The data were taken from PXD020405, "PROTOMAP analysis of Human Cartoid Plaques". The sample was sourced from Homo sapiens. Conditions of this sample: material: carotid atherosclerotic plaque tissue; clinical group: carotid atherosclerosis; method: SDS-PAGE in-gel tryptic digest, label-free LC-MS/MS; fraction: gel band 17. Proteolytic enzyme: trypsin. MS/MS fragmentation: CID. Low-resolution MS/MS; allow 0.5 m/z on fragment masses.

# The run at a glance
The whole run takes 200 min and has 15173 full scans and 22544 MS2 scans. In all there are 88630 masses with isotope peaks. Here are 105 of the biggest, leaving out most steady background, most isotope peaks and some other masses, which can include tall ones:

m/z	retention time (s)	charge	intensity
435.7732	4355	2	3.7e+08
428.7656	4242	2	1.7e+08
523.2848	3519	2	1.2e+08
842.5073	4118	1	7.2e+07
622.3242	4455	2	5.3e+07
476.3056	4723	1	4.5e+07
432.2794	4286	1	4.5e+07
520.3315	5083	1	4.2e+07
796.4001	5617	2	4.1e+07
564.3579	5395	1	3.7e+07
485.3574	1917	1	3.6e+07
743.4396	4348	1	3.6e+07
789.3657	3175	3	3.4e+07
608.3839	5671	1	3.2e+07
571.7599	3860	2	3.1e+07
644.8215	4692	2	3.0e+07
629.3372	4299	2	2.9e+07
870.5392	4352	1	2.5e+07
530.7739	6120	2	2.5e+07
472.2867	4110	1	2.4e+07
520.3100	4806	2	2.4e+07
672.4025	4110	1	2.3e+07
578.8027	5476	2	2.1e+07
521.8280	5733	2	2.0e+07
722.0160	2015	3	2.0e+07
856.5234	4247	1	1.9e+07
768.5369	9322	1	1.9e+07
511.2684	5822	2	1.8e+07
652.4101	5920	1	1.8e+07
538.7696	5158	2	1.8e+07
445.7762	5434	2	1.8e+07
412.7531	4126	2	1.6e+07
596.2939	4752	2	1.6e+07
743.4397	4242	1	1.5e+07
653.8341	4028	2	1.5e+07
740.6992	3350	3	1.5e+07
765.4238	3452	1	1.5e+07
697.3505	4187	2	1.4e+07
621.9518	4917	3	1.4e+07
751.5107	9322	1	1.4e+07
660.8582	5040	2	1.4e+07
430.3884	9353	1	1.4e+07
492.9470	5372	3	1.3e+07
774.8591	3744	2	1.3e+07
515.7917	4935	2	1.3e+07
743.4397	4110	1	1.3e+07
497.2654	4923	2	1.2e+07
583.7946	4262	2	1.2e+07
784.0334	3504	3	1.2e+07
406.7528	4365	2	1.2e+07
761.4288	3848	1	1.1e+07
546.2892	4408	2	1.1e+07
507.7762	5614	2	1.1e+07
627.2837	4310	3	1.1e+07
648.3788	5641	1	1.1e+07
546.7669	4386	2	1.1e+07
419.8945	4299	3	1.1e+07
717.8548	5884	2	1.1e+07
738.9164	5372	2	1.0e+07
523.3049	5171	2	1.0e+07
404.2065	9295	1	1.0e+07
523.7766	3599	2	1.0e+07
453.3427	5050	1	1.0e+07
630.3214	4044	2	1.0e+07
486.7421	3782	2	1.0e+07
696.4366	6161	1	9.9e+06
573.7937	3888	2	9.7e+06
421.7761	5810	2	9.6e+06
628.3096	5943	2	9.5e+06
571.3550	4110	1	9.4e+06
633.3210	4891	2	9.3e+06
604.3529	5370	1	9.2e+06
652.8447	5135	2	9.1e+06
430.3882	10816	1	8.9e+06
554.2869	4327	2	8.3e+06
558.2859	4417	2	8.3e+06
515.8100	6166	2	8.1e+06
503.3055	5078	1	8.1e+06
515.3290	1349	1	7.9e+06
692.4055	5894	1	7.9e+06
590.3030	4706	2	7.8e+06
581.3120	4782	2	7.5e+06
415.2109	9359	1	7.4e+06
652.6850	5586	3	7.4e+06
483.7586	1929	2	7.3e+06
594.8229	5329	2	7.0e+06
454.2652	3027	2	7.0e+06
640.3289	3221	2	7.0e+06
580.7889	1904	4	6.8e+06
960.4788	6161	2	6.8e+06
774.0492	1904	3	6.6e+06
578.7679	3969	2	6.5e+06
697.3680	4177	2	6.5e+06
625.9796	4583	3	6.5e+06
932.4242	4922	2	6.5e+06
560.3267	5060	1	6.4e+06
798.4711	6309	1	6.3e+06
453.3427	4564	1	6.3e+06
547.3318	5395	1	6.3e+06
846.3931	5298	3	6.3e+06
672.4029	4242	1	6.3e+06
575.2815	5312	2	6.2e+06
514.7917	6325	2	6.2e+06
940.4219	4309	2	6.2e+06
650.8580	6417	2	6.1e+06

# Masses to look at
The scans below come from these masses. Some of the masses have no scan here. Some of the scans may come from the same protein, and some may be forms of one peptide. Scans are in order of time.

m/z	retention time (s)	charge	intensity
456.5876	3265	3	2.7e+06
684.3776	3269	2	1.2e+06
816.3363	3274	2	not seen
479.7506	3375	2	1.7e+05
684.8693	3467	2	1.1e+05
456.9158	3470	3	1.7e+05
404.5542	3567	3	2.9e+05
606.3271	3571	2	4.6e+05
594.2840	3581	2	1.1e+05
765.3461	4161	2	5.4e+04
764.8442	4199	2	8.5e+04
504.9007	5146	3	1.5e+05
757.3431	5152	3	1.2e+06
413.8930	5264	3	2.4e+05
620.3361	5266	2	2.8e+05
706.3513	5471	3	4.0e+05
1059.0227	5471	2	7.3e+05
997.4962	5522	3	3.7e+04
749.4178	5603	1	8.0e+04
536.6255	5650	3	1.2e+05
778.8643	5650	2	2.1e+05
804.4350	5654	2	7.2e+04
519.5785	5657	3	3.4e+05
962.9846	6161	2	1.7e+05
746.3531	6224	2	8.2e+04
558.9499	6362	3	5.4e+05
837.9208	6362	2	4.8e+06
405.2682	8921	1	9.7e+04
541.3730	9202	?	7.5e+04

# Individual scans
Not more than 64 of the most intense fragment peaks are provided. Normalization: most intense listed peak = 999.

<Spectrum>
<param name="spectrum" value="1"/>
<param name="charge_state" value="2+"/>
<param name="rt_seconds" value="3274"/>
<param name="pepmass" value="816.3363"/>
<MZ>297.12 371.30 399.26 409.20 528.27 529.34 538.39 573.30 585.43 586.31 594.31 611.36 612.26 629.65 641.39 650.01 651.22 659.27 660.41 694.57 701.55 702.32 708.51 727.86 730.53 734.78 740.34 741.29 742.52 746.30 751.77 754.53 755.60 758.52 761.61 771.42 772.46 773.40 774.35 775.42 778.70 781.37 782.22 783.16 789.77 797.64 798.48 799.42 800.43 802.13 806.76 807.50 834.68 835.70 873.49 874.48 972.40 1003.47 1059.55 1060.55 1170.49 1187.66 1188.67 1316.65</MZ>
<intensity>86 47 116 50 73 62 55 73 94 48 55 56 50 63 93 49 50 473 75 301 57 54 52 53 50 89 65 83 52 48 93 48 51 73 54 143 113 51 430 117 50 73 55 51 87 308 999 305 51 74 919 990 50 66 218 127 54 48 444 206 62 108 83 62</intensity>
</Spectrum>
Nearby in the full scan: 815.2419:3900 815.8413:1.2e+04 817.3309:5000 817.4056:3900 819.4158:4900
Peaks accounted for:
| m/z | ion |
|---|---|
| 399.26 | y3 +SHR |
| 528.27 | y4 +E |
| 659.27 | y5 +M |
| 774.35 | y6 +D |
| 873.49 | y7 +V |
| 1059.55 | y9 +GE |
| 1187.66 | y10 +Q |
| 594.31 | y10^2 |
| 1316.65 | y11 +E |
| 694.57 | y12^2 +A |
| 751.77 | y13^2 +N |
| 972.40 | b9 |
| 641.39 | y5-18 |
| 1170.49 | y10-17 |
| 585.43 | y10-18^2 |
| 297.12 | b3-18 |
| 611.36 | b6-18 |
| 740.34 | b7-18 |
| 741.29 | b7-17 |
| 806.76 | precursor-18^2 |
| 660.41 | y5 M+1 |
| 775.42 | y6 M+1 |
| 874.48 | y7 M+1 |
| 1060.55 | y9 M+1 |
| 1188.67 | y10 M+1 |
Assignment: ENAEQGEVDMESHR selected as M+1
Estimated confidence: more likely than not, 75%
Lower-ranked matches: EN[Deamidated]AEQGEVDMESHR (less likely, 10%)
Source protein: CD99 antigen (CD99, P14209)

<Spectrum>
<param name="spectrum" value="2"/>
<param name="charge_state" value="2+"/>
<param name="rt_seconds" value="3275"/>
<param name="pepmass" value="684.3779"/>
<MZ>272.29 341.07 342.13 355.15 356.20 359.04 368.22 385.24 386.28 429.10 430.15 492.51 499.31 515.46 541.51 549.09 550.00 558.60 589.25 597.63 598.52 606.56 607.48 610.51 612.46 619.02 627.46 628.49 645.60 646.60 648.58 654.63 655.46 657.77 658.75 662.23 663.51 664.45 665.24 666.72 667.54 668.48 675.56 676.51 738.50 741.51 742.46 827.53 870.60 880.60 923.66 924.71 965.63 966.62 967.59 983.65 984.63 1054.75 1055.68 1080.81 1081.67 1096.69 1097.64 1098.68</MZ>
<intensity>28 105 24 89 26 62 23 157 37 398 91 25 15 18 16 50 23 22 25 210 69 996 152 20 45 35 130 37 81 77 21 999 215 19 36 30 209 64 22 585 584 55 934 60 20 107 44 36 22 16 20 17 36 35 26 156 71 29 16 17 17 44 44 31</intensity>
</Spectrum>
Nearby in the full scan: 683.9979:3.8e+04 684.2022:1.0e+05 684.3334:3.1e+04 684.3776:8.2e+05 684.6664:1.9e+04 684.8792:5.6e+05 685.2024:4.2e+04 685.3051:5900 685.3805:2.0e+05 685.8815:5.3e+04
Peaks accounted for:
| m/z | ion |
|---|---|
| 272.29 | y2 +PR |
| 627.46 | y6 |
| 870.60 | y8 +NE |
| 983.65 | y9 +I |
| 492.51 | y9^2 |
| 606.56 | y11^2 +LD |
| 385.24 | b3 +RLD |
| 612.46 | b5 +IN |
| 741.51 | b6 +E |
| 1096.69 | b10 |
| 965.63 | y9-18 |
| 368.22 | b3-17 |
| 597.63 | b11^2 or y11-18^2 |
| 675.56 | precursor-18^2 |
| 386.28 | b3 M+1 |
| 628.49 | y6 M+1 |
| 742.46 | b6 M+1 |
| 984.63 | y9 M+1 |
Assignment: RLDINEGAARPR
Estimated confidence: almost certain, 99%
Lower-ranked matches: none close
Source protein: EF-hand domain-containing protein D1 (EFHD1, Q9BUP0)

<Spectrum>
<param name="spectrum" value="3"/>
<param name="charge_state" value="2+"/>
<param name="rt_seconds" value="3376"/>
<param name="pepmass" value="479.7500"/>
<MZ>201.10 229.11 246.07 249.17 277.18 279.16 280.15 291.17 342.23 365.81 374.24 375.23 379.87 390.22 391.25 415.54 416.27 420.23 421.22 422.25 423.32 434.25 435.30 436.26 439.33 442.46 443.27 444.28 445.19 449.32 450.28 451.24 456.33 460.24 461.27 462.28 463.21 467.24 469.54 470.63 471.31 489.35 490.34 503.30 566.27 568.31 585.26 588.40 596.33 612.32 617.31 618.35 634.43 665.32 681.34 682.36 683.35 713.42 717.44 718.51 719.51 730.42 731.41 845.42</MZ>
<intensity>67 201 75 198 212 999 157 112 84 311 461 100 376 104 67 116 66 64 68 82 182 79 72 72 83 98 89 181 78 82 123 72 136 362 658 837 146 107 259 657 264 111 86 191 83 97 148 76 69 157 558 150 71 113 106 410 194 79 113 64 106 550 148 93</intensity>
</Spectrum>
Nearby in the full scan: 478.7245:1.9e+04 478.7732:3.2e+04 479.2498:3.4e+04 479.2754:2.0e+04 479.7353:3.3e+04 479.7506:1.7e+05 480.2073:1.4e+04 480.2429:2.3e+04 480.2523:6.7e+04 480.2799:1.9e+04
Peaks accounted for:
| m/z | ion |
|---|---|
| 246.07 | y2 +AR |
| 374.24 | y4 +GA |
| 503.30 | y5 +E |
| 617.31 | y6 +N |
| 730.42 | y7 +I |
| 365.81 | y7^2 |
| 845.42 | y8 +D |
| 423.32 | y8^2 |
| 229.11 | b2 +LD |
| 342.23 | b3 +I |
| 456.33 | b4 +N |
| 585.26 | b5 +E |
| 439.33 | b4-17 |
| 568.31 | b5-17 |
| 201.10 | a2 |
| 470.63 | precursor-18^2 |
| 375.23 | y4 M+1 |
| 618.35 | y6 M+1 |
| 731.41 | y7 M+1 |
Assignment: LDINEGAAR
Estimated confidence: almost certain, 99%
Lower-ranked matches: none close
Source protein: EF-hand domain-containing protein D1 (EFHD1, Q9BUP0)

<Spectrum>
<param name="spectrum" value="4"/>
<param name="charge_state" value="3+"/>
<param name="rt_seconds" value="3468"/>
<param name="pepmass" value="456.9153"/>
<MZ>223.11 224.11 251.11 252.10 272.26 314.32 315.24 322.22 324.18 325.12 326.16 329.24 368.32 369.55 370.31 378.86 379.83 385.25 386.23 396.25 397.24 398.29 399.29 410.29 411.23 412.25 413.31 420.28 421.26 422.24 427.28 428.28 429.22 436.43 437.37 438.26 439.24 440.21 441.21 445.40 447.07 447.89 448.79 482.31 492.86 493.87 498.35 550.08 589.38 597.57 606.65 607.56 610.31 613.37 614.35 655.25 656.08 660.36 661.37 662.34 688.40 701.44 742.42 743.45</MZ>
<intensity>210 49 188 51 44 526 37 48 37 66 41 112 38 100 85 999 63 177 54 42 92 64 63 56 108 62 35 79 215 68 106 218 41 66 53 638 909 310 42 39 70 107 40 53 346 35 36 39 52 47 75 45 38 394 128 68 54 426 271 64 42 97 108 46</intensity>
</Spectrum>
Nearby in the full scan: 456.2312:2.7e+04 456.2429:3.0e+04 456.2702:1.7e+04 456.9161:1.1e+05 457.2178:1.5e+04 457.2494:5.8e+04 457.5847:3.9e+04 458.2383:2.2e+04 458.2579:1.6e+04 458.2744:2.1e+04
Compared with scan 2, the neutral mass is about 0.98 Da heavier. Recurring here: scan 2's b3, y2 and y9^2.
Peaks accounted for:
| m/z | ion |
|---|---|
| 272.26 | y2 +PR |
| 428.28 | y3 +R |
| 314.32 | y6^2 +GAA |
| 378.86 | y7^2 +E |
| 492.86 | y9^2 +IN[Deamidated] |
| 329.24 | y9^3 |
| 385.25 | b3 +RLD |
| 498.35 | b4 +I |
| 613.37 | b5 +N[Deamidated] |
| 742.42 | b6 +E |
| 411.23 | y3-17 |
| 386.23 | b3 M+1 |
| 429.22 | y3 M+1 |
| 614.35 | b5 M+1 |
| 743.45 | b6 M+1 |
Assignment: RLDIN[Deamidated]EGAARPR
Estimated confidence: almost certain, 99%
Lower-ranked matches: none close
Source protein: EF-hand domain-containing protein D1 (EFHD1, Q9BUP0)

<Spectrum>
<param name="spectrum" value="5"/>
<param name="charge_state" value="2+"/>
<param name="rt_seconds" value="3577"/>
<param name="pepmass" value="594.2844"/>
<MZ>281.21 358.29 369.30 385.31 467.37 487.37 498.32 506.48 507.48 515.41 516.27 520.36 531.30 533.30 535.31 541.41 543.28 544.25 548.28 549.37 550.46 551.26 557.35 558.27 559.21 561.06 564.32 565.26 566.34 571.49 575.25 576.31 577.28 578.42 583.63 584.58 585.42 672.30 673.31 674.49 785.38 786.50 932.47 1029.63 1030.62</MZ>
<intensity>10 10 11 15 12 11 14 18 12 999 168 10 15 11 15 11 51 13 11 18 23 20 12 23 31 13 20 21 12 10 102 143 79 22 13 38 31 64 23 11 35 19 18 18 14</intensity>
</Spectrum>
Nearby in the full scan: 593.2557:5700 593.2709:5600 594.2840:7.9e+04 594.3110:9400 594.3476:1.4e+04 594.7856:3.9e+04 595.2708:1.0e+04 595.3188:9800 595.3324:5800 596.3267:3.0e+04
Peaks accounted for:
| m/z | ion |
|---|---|
| 543.28 | y4 |
| 672.30 | y5 +E |
| 785.38 | y6 +I |
| 515.41 | y8^2 +PF |
| 544.25 | y4 M+1 |
| 673.31 | y5 M+1 |
| 786.50 | y6 M+1 |
Assignment: SAPFIEC[Propionamide]HGR
Estimated confidence: highly likely, 90%
Lower-ranked matches: none close
Source protein: Collagen alpha-1(IV) chain (COL4A1, P02462) (or a close relative)

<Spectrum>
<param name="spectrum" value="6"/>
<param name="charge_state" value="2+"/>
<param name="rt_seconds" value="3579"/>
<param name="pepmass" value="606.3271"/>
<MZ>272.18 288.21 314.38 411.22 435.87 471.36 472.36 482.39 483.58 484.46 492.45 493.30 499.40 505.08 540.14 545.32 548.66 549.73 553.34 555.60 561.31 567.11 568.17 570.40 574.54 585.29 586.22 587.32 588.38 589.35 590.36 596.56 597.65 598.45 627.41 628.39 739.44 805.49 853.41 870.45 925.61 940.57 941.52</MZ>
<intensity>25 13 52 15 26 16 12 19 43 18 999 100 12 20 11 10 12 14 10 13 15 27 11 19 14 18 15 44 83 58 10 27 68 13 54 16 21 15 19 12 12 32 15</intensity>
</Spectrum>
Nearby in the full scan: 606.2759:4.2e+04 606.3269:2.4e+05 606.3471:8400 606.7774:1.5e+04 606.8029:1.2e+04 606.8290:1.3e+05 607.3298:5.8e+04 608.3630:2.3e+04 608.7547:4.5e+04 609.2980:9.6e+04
Compared with scan 2, this peptide measures about 156.10 Da lighter. Shared peaks include that scan's y2, y6 and y9^2. Shifted by that mass: scan 2's b10 to 940.57 (b9 here).
Peaks accounted for:
| m/z | ion |
|---|---|
| 272.18 | y2 +PR |
| 627.41 | y6 |
| 435.87 | y8^2 +NE |
| 492.45 | y9^2 +I |
| 940.57 | b9 |
| 739.44 | y7-17 |
| 628.39 | y6 M+1 |
| 941.52 | b9 M+1 |
Assignment: LDINEGAARPR
Estimated confidence: almost certain, 99%
Lower-ranked matches: none close
Source protein: EF-hand domain-containing protein D1 (EFHD1, Q9BUP0)

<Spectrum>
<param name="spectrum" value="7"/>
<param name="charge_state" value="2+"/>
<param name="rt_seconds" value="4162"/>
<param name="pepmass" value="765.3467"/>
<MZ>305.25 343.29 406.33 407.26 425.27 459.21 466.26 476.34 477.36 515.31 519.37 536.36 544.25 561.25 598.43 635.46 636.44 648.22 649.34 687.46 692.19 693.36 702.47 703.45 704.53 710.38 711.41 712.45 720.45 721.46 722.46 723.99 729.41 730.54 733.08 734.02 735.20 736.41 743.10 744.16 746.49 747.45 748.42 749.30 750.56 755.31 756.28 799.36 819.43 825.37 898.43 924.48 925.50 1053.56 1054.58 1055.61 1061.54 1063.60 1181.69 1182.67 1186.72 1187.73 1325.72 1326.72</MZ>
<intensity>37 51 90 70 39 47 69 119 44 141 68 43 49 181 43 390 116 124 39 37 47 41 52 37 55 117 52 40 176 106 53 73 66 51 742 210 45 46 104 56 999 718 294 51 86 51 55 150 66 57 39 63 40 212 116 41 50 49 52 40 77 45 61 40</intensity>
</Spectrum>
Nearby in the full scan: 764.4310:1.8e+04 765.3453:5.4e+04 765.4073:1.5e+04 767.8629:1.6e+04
Peaks accounted for:
| m/z | ion |
|---|---|
| 466.26 | y4 |
| 710.38 | y6 +ED |
| 825.37 | y7 +D |
| 924.48 | y8 +V |
| 1053.56 | y9 +E |
| 1181.69 | y10 +K |
| 648.22 | y11^2 +I |
| 476.34 | b4 |
| 704.53 | b6 +EV |
| 819.43 | b7 +D |
| 1063.60 | b9 +ED |
| 1325.72 | b11 +FD |
| 459.21 | b4-17 |
| 687.46 | b6-17 |
| 477.36 | b4 M+1 |
| 711.41 | y6 M+1 |
| 925.50 | y8 M+1 |
| 1054.58 | y9 M+1 |
| 1326.72 | b11 M+1 |
Assignment: SM[Oxidation]IKEVDEDFDGK selected as M+1
Estimated confidence: highly likely, 90%
Lower-ranked matches: none close
Source protein: EF-hand domain-containing protein D1 (EFHD1, Q9BUP0)

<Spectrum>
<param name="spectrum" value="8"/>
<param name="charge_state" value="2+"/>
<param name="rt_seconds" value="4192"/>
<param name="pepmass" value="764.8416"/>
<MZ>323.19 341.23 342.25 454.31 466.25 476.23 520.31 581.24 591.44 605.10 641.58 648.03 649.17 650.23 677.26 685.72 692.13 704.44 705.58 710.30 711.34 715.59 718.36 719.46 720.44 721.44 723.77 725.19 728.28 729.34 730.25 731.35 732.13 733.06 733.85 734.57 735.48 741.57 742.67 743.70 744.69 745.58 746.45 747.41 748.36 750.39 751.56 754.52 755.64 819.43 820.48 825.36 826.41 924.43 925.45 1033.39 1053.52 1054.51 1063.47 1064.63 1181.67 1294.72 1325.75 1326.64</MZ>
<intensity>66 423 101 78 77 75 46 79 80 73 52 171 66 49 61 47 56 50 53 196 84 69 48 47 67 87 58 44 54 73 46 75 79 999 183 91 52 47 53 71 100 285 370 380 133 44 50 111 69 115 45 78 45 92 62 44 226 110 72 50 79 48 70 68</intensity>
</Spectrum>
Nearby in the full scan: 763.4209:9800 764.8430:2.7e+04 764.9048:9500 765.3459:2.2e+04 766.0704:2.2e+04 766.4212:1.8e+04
Peaks accounted for:
| m/z | ion |
|---|---|
| 466.25 | y4 |
| 581.24 | y5 +D |
| 710.30 | y6 +E |
| 825.36 | y7 +D |
| 924.43 | y8 +V |
| 1053.52 | y9 +E |
| 1181.67 | y10 +K |
| 591.44 | y10^2 |
| 1294.72 | y11 +I |
| 648.03 | y11^2 |
| 721.44 | y12^2 +M[Oxidation] |
| 476.23 | b4 |
| 704.44 | b6 +EV |
| 819.43 | b7 +D |
| 1063.47 | b9 +ED |
| 711.34 | y6 M+1 |
| 820.48 | b7 M+1 |
| 826.41 | y7 M+1 |
| 925.45 | y8 M+1 |
| 1054.51 | y9 M+1 |
| 1064.63 | b9 M+1 |
Assignment: SM[Oxidation]IKEVDEDFDGK
Estimated confidence: almost certain, 99%
Lower-ranked matches: none close
Source protein: EF-hand domain-containing protein D1 (EFHD1, Q9BUP0)

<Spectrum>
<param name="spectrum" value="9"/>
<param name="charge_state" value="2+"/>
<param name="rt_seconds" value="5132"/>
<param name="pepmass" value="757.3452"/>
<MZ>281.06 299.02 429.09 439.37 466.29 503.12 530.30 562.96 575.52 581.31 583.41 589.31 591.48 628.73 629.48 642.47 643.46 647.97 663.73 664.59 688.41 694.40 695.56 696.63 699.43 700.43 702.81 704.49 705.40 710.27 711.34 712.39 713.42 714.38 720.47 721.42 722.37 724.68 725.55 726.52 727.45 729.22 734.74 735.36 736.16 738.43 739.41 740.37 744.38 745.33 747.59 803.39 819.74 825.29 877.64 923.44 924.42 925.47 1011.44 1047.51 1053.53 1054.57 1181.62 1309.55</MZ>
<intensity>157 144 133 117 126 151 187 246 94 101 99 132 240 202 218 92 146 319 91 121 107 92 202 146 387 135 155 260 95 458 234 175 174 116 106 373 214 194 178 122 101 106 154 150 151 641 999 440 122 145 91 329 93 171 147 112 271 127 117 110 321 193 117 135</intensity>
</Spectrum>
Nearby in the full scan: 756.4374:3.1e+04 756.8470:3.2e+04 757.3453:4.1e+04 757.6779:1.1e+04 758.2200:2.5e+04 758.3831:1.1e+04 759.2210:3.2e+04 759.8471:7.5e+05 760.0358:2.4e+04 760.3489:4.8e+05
Peaks accounted for:
| m/z | ion |
|---|---|
| 466.29 | y4 |
| 581.31 | y5 +D |
| 710.27 | y6 +E |
| 825.29 | y7 +D |
| 924.42 | y8 +V |
| 1053.53 | y9 +E |
| 1181.62 | y10 +K |
| 591.48 | y10^2 |
| 647.97 | y11^2 +I |
| 589.31 | b5 |
| 688.41 | b6 +V |
| 803.39 | b7 +D |
| 1047.51 | b9 +ED |
| 1309.55 | b11 +FD |
| 711.34 | y6 M+1 |
| 925.47 | y8 M+1 |
| 1054.57 | y9 M+1 |
Assignment: SMIKEVDEDFDGK selected as M+1
Estimated confidence: almost certain, 99%
Lower-ranked matches: none close
Source protein: EF-hand domain-containing protein D1 (EFHD1, Q9BUP0)

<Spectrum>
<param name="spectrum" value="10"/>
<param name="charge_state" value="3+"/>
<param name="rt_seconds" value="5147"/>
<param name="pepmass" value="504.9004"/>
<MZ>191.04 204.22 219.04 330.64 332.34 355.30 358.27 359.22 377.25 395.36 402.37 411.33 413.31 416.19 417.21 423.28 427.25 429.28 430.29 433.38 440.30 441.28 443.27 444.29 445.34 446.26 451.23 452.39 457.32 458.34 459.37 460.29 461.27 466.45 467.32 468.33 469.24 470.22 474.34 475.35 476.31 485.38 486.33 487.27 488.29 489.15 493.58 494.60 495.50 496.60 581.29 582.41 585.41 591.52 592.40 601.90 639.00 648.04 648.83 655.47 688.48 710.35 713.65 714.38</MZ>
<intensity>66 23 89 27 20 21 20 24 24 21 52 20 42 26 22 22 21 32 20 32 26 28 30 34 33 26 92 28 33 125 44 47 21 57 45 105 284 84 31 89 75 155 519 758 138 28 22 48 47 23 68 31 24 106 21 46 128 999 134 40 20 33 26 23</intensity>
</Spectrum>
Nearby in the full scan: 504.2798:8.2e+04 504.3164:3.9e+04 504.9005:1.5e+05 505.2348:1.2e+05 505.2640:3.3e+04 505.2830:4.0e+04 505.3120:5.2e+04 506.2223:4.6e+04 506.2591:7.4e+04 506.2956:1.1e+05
Against scan 8, the neutral mass is about 15.99 Da lighter. Shared peaks include scan 8's y5, y6, y10^2 and y11^2. Moved by the same mass: that scan's b4 to 460.29, b6 to 688.48.
Peaks accounted for:
| m/z | ion |
|---|---|
| 204.22 | y2 +GK |
| 581.29 | y5 +DFD |
| 710.35 | y6 +E |
| 591.52 | y10^2 |
| 648.04 | y11^2 +I |
| 219.04 | b2 +SM |
| 332.34 | b3 +I |
| 460.29 | b4 +K |
| 688.48 | b6 +EV |
| 639.00 | y11-18^2 |
| 582.41 | y5 M+1 |
Assignment: SMIKEVDEDFDGK
Estimated confidence: almost certain, 99%
Lower-ranked matches: none close
Source protein: EF-hand domain-containing protein D1 (EFHD1, Q9BUP0)

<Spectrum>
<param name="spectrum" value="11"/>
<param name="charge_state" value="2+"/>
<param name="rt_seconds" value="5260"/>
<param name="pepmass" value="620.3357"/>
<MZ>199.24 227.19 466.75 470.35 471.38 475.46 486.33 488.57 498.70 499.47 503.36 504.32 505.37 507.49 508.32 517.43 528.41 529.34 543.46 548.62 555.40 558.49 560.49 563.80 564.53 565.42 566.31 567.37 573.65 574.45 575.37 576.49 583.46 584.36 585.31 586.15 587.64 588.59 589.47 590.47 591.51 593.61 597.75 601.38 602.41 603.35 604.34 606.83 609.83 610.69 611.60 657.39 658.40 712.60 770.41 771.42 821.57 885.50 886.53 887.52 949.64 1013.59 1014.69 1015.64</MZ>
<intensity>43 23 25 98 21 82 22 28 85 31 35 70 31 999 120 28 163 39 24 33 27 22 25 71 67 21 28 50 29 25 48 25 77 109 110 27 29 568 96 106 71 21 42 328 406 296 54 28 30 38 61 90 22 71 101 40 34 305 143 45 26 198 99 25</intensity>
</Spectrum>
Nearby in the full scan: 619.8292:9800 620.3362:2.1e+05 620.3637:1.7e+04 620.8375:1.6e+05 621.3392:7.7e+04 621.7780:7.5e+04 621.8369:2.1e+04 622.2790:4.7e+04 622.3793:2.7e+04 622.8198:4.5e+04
Peaks accounted for:
| m/z | ion |
|---|---|
| 528.41 | y4 |
| 657.39 | y5 +E |
| 770.41 | y6 +L |
| 885.50 | y7 +D |
| 1013.59 | y8 +K |
| 507.49 | y8^2 |
| 227.19 | b2 +LI |
| 470.35 | b4 +KD |
| 583.46 | b5 +L |
| 712.60 | b6 +E |
| 199.24 | a2 |
| 471.38 | b4 M+1 |
| 529.34 | y4 M+1 |
| 658.40 | y5 M+1 |
| 771.42 | y6 M+1 |
| 886.53 | y7 M+1 |
| 1014.69 | y8 M+1 |
Assignment: LIKDLESM[Oxidation]FK
Estimated confidence: almost certain, 99%
Lower-ranked matches: none close
Source protein: EF-hand domain-containing protein D1 (EFHD1, Q9BUP0)

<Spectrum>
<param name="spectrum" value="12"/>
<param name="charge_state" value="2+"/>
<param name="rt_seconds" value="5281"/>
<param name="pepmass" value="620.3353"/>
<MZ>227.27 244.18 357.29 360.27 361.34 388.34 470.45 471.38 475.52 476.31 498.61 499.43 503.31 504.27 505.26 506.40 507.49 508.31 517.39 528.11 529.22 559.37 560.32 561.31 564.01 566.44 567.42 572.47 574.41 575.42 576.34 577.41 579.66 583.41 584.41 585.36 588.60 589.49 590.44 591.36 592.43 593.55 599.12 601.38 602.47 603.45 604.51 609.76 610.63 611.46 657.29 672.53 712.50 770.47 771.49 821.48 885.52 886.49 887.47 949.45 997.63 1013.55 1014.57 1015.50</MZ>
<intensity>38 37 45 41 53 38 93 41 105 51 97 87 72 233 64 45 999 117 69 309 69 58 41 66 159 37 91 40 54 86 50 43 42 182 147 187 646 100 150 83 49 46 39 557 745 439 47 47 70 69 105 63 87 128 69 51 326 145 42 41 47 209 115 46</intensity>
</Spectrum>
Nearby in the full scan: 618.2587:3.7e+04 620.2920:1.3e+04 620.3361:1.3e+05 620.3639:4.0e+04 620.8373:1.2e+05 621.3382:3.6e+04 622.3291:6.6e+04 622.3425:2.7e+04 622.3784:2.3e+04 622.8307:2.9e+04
The same precursor as scan 11 and at about the same time. Recurring here: scan 11's b5, b6, y4, y5, y6, y7, y8 and y8^2.
Peaks accounted for:
| m/z | ion |
|---|---|
| 528.11 | y4 |
| 657.29 | y5 +E |
| 770.47 | y6 +L |
| 885.52 | y7 +D |
| 1013.55 | y8 +K |
| 507.49 | y8^2 |
| 564.01 | y9^2 +I |
| 227.27 | b2 +LI |
| 470.45 | b4 +KD |
| 583.41 | b5 +L |
| 712.50 | b6 +E |
| 566.44 | b5-17 |
| 529.22 | y4 M+1 |
| 886.49 | y7 M+1 |
| 1014.57 | y8 M+1 |
Assignment: LIKDLESM[Oxidation]FK
Estimated confidence: almost certain, 99%
Lower-ranked matches: none close
Source protein: EF-hand domain-containing protein D1 (EFHD1, Q9BUP0)

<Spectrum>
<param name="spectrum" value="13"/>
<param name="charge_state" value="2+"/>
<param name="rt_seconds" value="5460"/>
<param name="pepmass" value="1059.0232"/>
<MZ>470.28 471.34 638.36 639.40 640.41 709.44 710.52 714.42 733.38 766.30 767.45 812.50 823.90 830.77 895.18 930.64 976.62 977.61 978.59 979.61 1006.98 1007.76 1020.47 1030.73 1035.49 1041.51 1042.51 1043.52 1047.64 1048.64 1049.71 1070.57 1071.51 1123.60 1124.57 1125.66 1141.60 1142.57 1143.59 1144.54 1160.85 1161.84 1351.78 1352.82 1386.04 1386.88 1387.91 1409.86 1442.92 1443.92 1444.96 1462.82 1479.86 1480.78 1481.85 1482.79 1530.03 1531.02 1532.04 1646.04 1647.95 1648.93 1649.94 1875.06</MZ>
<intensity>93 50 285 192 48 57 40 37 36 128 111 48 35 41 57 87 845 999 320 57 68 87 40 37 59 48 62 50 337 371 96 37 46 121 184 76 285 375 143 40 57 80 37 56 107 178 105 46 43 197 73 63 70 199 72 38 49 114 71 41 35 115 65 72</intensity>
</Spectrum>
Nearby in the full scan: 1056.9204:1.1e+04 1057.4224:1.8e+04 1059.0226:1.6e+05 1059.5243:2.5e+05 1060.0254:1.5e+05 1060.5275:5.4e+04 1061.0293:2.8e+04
Peaks accounted for:
| m/z | ion |
|---|---|
| 470.28 | y4 |
| 638.36 | y6 +PA |
| 709.44 | y7 +A |
| 766.30 | y8 +G |
| 976.62 | y10 +PL |
| 1047.64 | y11 +A |
| 1160.85 | y12 +L |
| 1442.92 | y15 +GPQ |
| 1530.03 | y16 +S |
| 1070.57 | b10 |
| 1141.60 | b11 +A |
| 1351.78 | b13 +PL |
| 1479.86 | b15 +GA |
| 1647.95 | b17 +PA |
| 1030.73 | y11-17 |
| 714.42 | b7-18 |
| 1123.60 | b11-18 |
| 1124.57 | b11-17 |
| 1462.82 | b15-17 |
| 1042.51 | a10 |
| 1125.66 | b11-17 M+1 |
Assignment: EEAEESGPQLAPLGAPAPEPK
Estimated confidence: almost certain, 99%
Lower-ranked matches: none close
Source protein: EF-hand domain-containing protein D1 (EFHD1, Q9BUP0)

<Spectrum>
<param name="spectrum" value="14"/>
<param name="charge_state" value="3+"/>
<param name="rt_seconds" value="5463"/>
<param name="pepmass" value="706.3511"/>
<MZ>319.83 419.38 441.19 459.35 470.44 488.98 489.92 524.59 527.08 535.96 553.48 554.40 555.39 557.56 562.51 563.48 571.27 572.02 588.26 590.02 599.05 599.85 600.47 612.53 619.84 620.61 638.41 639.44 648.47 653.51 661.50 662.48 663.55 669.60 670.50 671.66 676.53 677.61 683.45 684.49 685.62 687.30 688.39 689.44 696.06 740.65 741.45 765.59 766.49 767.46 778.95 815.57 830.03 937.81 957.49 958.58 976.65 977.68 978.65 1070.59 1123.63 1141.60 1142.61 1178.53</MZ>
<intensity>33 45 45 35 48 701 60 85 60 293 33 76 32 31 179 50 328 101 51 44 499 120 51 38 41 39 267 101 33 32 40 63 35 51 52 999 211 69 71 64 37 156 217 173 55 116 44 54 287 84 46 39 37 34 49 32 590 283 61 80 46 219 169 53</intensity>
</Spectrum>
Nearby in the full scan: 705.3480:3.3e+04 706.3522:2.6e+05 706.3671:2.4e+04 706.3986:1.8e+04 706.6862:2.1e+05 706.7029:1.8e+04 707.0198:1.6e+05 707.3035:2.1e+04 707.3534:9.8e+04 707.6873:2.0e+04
The same neutral mass as scan 13, in a different charge state and at about the same time. The peaks in common include scan 13's b10, b11, y4, y6, y8 and y10.
Peaks accounted for:
| m/z | ion |
|---|---|
| 470.44 | y4 |
| 638.41 | y6 +PA |
| 319.83 | y6^2 |
| 766.49 | y8 +GA |
| 976.65 | y10 +PL |
| 488.98 | y10^2 |
| 524.59 | y11^2 +A |
| 765.59 | y16^2 |
| 830.03 | y17^2 +E |
| 459.35 | b4 |
| 588.26 | b5 +E |
| 957.49 | b9 |
| 1070.59 | b10 +L |
| 535.96 | b10^2 |
| 1141.60 | b11 +A |
| 571.27 | b11^2 |
| 619.84 | b12^2 +P |
| 676.53 | b13^2 +L |
| 740.65 | b15^2 +GA |
| 562.51 | b11-18^2 |
| 639.44 | y6 M+1 |
| 767.46 | y8 M+1 |
| 977.68 | y10 M+1 |
| 1142.61 | b11 M+1 |
Assignment: EEAEESGPQLAPLGAPAPEPK
Estimated confidence: highly likely, 90%
Lower-ranked matches: none close
Source protein: EF-hand domain-containing protein D1 (EFHD1, Q9BUP0)

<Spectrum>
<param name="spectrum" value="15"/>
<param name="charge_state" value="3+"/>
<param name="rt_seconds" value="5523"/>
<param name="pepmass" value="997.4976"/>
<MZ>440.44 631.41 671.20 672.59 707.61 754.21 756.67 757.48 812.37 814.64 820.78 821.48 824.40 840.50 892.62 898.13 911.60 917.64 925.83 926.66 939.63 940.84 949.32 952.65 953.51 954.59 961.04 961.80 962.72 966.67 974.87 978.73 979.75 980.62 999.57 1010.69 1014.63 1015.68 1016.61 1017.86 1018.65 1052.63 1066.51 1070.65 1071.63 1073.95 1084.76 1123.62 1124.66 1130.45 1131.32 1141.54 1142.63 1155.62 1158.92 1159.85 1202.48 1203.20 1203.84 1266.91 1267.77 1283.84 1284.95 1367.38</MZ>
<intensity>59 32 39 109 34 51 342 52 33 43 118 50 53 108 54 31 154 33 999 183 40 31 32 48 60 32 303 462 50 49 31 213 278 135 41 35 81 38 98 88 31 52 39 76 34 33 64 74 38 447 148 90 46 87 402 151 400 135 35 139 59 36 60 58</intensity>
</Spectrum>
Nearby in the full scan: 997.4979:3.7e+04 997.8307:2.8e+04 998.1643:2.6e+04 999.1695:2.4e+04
Compared with scan 14, this peptide measures about 873.44 Da heavier. Shared peaks include scan 14's b10 and b11. Moved by the same mass, divided by the ion's charge: that scan's y6^2 to 756.67 (y14^2 here), y10^2 to 925.83 (y18^2 here), y11^2 to 961.04 (y19^2 here), y16^2 to 1202.48 (y24^2 here), y17^2 to 1266.91 (y25^2 here).
Peaks accounted for:
| m/z | ion |
|---|---|
| 440.44 | y4 |
| 892.62 | y8 |
| 672.59 | y12^2 |
| 756.67 | y14^2 +PA |
| 820.78 | y16^2 +GA |
| 925.83 | y18^2 +PL |
| 961.04 | y19^2 +A |
| 1017.86 | y20^2 +L |
| 1130.45 | y22^2 +PQ |
| 1158.92 | y23^2 +G |
| 1202.48 | y24^2 +S |
| 1266.91 | y25^2 +E |
| 911.60 | y27^3 +AE |
| 1070.65 | b10 |
| 1141.54 | b11 +A |
| 824.40 | b17^2 |
| 1071.63 | b10 M+1 |
| 1142.63 | b11 M+1 |
Assignment: EEAEESGPQLAPLGAPAPEPKPEPEPPAR
Estimated confidence: highly likely, 90%
Lower-ranked matches: none close
Source protein: EF-hand domain-containing protein D1 (EFHD1, Q9BUP0)

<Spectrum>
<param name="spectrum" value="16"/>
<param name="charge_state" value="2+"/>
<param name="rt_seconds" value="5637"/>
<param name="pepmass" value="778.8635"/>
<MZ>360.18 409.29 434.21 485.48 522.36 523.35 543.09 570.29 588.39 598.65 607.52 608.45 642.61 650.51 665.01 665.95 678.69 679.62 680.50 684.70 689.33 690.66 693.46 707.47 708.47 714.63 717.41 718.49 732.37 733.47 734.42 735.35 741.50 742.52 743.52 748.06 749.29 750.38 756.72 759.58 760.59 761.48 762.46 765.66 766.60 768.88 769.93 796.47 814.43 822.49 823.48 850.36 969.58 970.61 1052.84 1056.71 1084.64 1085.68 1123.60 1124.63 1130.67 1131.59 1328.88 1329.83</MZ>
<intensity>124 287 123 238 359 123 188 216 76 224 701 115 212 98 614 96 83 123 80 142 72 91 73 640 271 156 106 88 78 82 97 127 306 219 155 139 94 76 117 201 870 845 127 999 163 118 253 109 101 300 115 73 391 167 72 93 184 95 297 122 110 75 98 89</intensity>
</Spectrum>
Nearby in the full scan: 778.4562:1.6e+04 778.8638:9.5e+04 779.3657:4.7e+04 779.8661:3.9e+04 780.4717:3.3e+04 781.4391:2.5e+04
Peaks accounted for:
| m/z | ion |
|---|---|
| 409.29 | y3 +SFR |
| 522.36 | y4 +L |
| 650.51 | y5 +K |
| 707.47 | y6 +G |
| 822.49 | y7 +D |
| 969.58 | y8 +F |
| 485.48 | y8^2 |
| 1084.64 | y9 +D |
| 543.09 | y9^2 |
| 607.52 | y10^2 +E |
| 665.01 | y11^2 +D |
| 714.63 | y12^2 +V |
| 588.39 | b5 |
| 735.35 | b6 +F |
| 850.36 | b7 +D |
| 689.33 | y6-18 |
| 570.29 | b5-18 |
| 717.41 | b6-18 |
| 769.93 | precursor-18^2 |
| 523.35 | y4 M+1 |
| 708.47 | y6 M+1 |
| 823.48 | y7 M+1 |
| 970.61 | y8 M+1 |
| 1085.68 | y9 M+1 |
Assignment: EVDEDFDGKLSFR
Estimated confidence: almost certain, 99%
Lower-ranked matches: none close
Source protein: EF-hand domain-containing protein D1 (EFHD1, Q9BUP0)

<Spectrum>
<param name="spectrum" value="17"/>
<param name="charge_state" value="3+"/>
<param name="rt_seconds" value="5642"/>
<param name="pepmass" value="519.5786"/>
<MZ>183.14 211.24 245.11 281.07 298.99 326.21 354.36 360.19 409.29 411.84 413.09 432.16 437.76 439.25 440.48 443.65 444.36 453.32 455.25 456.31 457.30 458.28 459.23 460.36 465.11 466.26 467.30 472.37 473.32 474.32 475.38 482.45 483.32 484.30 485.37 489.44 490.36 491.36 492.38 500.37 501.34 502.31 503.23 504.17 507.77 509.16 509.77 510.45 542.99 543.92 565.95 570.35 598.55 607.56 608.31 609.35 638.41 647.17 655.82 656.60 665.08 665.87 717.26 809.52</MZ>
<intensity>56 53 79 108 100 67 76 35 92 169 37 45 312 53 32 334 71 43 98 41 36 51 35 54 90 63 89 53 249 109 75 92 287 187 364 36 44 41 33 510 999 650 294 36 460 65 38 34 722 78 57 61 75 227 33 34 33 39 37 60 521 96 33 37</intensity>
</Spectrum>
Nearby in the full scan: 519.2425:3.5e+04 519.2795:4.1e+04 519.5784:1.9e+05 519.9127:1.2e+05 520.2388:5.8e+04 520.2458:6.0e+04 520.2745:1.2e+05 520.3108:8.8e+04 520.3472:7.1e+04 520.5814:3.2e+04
Same neutral mass as scan 16, at another charge and at about the same time. Shared peaks include that scan's y3, y8^2, y9^2, y10^2 and y11^2.
Peaks accounted for:
| m/z | ion |
|---|---|
| 409.29 | y3 +SFR |
| 354.36 | y6^2 +GKL |
| 411.84 | y7^2 +D |
| 485.37 | y8^2 +F |
| 542.99 | y9^2 +D |
| 607.56 | y10^2 +E |
| 665.08 | y11^2 +D |
| 443.65 | y11^3 |
| 473.32 | b4 |
| 455.25 | b4-18 |
| 456.31 | b4-18 M+1 |
Assignment: EVDEDFDGKLSFR
Estimated confidence: almost certain, 99%
Lower-ranked matches: none close
Source protein: EF-hand domain-containing protein D1 (EFHD1, Q9BUP0)

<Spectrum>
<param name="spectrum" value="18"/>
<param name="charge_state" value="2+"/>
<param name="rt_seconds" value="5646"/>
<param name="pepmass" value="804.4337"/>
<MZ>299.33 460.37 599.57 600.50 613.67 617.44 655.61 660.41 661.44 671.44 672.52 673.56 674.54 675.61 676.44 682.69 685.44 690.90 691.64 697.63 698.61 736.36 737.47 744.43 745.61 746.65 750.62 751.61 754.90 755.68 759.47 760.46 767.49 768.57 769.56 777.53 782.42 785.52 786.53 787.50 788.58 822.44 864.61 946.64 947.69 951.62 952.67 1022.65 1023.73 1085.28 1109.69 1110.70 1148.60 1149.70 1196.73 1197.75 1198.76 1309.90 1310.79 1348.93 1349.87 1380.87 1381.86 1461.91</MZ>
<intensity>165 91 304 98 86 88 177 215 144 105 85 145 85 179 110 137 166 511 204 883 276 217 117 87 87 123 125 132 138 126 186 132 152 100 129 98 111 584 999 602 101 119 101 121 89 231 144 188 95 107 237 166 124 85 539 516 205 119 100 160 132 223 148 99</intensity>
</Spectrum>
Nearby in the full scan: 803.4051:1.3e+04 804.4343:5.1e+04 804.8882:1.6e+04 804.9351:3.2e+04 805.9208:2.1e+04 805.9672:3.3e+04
Peaks accounted for:
| m/z | ion |
|---|---|
| 460.37 | y4 |
| 736.36 | y6 +FE |
| 864.61 | y7 +K |
| 951.62 | y8 +S |
| 1022.65 | y9 +A |
| 1109.69 | y10 +S |
| 1196.73 | y11 +S |
| 1309.90 | y12 +L |
| 655.61 | y12^2 |
| 1380.87 | y13 +A |
| 690.90 | y13^2 |
| 299.33 | b3 +VQA |
| 744.43 | b8 |
| 1148.60 | b11 +KFE |
| 1461.91 | b14 +AEL |
| 737.47 | y6 M+1 |
| 952.67 | y8 M+1 |
| 1023.73 | y9 M+1 |
| 1110.70 | y10 M+1 |
| 1149.70 | b11 M+1 |
| 1310.79 | y12 M+1 |
| 1381.86 | y13 M+1 |
Assignment: VQALSSASKFEAELK
Estimated confidence: almost certain, 99%
Lower-ranked matches: none close
Source protein: EF-hand domain-containing protein D1 (EFHD1, Q9BUP0)

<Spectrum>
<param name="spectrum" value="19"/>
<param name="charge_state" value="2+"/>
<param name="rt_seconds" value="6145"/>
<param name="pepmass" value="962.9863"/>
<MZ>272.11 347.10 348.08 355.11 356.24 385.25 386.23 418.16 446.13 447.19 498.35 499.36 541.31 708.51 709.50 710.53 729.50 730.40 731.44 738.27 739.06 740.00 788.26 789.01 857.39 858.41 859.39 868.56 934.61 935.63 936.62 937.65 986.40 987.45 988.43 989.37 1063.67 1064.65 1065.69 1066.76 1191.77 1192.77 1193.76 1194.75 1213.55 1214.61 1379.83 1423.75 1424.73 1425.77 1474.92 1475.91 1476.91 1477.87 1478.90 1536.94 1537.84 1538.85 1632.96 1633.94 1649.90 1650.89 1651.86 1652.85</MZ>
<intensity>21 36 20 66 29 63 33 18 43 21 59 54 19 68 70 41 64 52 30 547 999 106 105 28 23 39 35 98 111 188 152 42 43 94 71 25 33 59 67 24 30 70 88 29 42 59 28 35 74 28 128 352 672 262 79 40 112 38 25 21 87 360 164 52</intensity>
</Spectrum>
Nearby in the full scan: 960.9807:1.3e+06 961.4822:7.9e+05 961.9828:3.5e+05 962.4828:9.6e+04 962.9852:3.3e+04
Peaks accounted for: nothing assigned
Assignment: no confident match

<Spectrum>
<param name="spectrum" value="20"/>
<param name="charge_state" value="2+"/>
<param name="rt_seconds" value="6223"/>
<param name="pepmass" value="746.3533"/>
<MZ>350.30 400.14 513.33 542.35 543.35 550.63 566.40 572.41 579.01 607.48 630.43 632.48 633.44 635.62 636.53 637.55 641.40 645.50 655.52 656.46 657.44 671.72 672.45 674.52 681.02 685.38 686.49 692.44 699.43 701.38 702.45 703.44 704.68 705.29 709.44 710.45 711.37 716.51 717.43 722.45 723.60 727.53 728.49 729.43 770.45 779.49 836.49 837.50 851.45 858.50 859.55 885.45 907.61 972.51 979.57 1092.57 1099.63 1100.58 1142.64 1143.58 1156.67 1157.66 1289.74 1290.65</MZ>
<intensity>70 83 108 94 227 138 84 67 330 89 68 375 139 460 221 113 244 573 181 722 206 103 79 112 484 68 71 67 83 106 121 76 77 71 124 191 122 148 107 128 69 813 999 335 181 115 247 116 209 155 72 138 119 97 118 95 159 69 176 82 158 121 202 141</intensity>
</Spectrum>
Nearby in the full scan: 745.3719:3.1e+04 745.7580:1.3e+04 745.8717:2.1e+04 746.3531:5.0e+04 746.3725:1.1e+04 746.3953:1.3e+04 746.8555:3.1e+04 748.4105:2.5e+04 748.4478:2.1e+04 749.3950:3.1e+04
Peaks accounted for:
| m/z | ion |
|---|---|
| 350.30 | y3 +M[Oxidation]AL |
| 607.48 | y6 +SGL |
| 722.45 | y7 +D |
| 851.45 | y8 +E |
| 979.57 | y9 +Q |
| 1092.57 | y10 +L |
| 400.14 | b5 |
| 513.33 | b6 +L |
| 641.40 | b7 +Q |
| 770.45 | b8 +E |
| 885.45 | b9 +D |
| 972.51 | b10 +S |
| 1142.64 | b12 +GL |
| 1289.74 | b13 +M[Oxidation] |
| 723.60 | y7 M+1 |
| 1143.58 | b12 M+1 |
| 1290.65 | b13 M+1 |
Assignment: AAAGELQEDSGLM[Oxidation]AL
Estimated confidence: highly likely, 90%
Lower-ranked matches: none close
Source protein: EF-hand domain-containing protein D1 (EFHD1, Q9BUP0)

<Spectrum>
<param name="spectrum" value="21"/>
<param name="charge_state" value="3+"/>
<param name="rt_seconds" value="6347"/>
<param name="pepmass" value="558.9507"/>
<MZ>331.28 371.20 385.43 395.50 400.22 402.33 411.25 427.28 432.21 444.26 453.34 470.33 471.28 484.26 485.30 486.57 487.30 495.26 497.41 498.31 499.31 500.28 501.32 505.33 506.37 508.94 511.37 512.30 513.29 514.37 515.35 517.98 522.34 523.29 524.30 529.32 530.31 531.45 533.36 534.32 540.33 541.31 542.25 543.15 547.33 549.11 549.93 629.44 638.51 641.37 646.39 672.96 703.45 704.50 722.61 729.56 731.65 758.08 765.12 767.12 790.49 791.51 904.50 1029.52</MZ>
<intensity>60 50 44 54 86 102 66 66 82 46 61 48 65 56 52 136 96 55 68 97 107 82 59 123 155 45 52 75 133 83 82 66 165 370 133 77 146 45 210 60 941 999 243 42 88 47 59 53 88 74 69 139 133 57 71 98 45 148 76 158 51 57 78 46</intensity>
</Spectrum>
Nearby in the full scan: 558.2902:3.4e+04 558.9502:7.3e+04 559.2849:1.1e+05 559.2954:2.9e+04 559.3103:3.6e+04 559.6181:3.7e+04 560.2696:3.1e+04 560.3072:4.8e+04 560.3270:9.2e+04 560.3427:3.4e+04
Relative to scan 20, this peptide measures about 183.14 Da heavier. Recurring here: that scan's b5, b6 and b7. Shifted by that mass: that scan's y3 to 533.36 (y5 here), y6 to 790.49 (y8 here).
Peaks accounted for:
| m/z | ion |
|---|---|
| 331.28 | y3 +LAK |
| 402.33 | y4 +A |
| 533.36 | y5 +M |
| 646.39 | y6 +L |
| 703.45 | y7 +G |
| 790.49 | y8 +S |
| 453.34 | y9^2 +D |
| 517.98 | y10^2 +E |
| 638.51 | y12^2 +LQ |
| 767.12 | y15^2 +AGE |
| 400.22 | b5 |
| 513.29 | b6 +L |
| 641.37 | b7 +Q |
| 1029.52 | b11 |
| 672.96 | b14^2 +LMA |
| 729.56 | b15^2 +L |
| 758.08 | y15-18^2 |
| 495.26 | b6-18 |
| 506.37 | b11-18^2 |
| 534.32 | y5 M+1 |
| 704.50 | y7 M+1 |
Assignment: AAAGELQEDSGLMALAK
Estimated confidence: almost certain, 99%
Lower-ranked matches: none close
Source protein: EF-hand domain-containing protein D1 (EFHD1, Q9BUP0)

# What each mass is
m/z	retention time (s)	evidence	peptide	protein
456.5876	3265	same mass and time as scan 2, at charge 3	RLDINEGAARPR	EFHD1
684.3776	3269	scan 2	RLDINEGAARPR	EFHD1
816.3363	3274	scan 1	ENAEQGEVDMESHR selected as M+1 (modification uncertain)	CD99
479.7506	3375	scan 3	LDINEGAAR	EFHD1
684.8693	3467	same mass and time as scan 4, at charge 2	RLDIN[Deamidated]EGAARPR	EFHD1
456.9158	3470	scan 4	RLDIN[Deamidated]EGAARPR	EFHD1
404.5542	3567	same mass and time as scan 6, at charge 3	LDINEGAARPR	EFHD1
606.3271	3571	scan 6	LDINEGAARPR	EFHD1
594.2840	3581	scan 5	SAPFIEC[Propionamide]HGR	COL4A1 (or a close relative)
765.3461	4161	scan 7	SM[Oxidation]IKEVDEDFDGK selected as M+1	EFHD1
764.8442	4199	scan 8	SM[Oxidation]IKEVDEDFDGK	EFHD1
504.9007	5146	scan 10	SMIKEVDEDFDGK	EFHD1
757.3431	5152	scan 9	SMIKEVDEDFDGK selected as M+1	EFHD1
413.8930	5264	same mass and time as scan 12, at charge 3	LIKDLESM[Oxidation]FK	EFHD1
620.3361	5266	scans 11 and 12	LIKDLESM[Oxidation]FK	EFHD1
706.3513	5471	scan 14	EEAEESGPQLAPLGAPAPEPK	EFHD1
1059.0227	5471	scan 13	EEAEESGPQLAPLGAPAPEPK	EFHD1
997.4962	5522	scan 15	EEAEESGPQLAPLGAPAPEPKPEPEPPAR	EFHD1
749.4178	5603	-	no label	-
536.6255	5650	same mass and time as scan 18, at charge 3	VQALSSASKFEAELK	EFHD1
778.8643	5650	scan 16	EVDEDFDGKLSFR	EFHD1
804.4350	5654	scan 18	VQALSSASKFEAELK	EFHD1
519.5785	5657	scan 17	EVDEDFDGKLSFR	EFHD1
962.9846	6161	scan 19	no label	-
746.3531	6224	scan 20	AAAGELQEDSGLM[Oxidation]AL	EFHD1
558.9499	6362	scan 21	AAAGELQEDSGLMALAK	EFHD1
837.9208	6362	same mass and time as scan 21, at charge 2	AAAGELQEDSGLMALAK	EFHD1
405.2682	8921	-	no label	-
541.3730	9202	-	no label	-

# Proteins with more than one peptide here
- Scans 2, 3, 4, 6, 7, 8, 9, 10, 11, 12, 13, 14, 15, 16, 17, 18, 20 and 21: 11 peptides of EF-hand domain-containing protein D1 (EFHD1, Q9BUP0). These scans cover residues 17-45, 62-73, 91-100, 133-149, 158-174 and 196-210 of its 239 residues.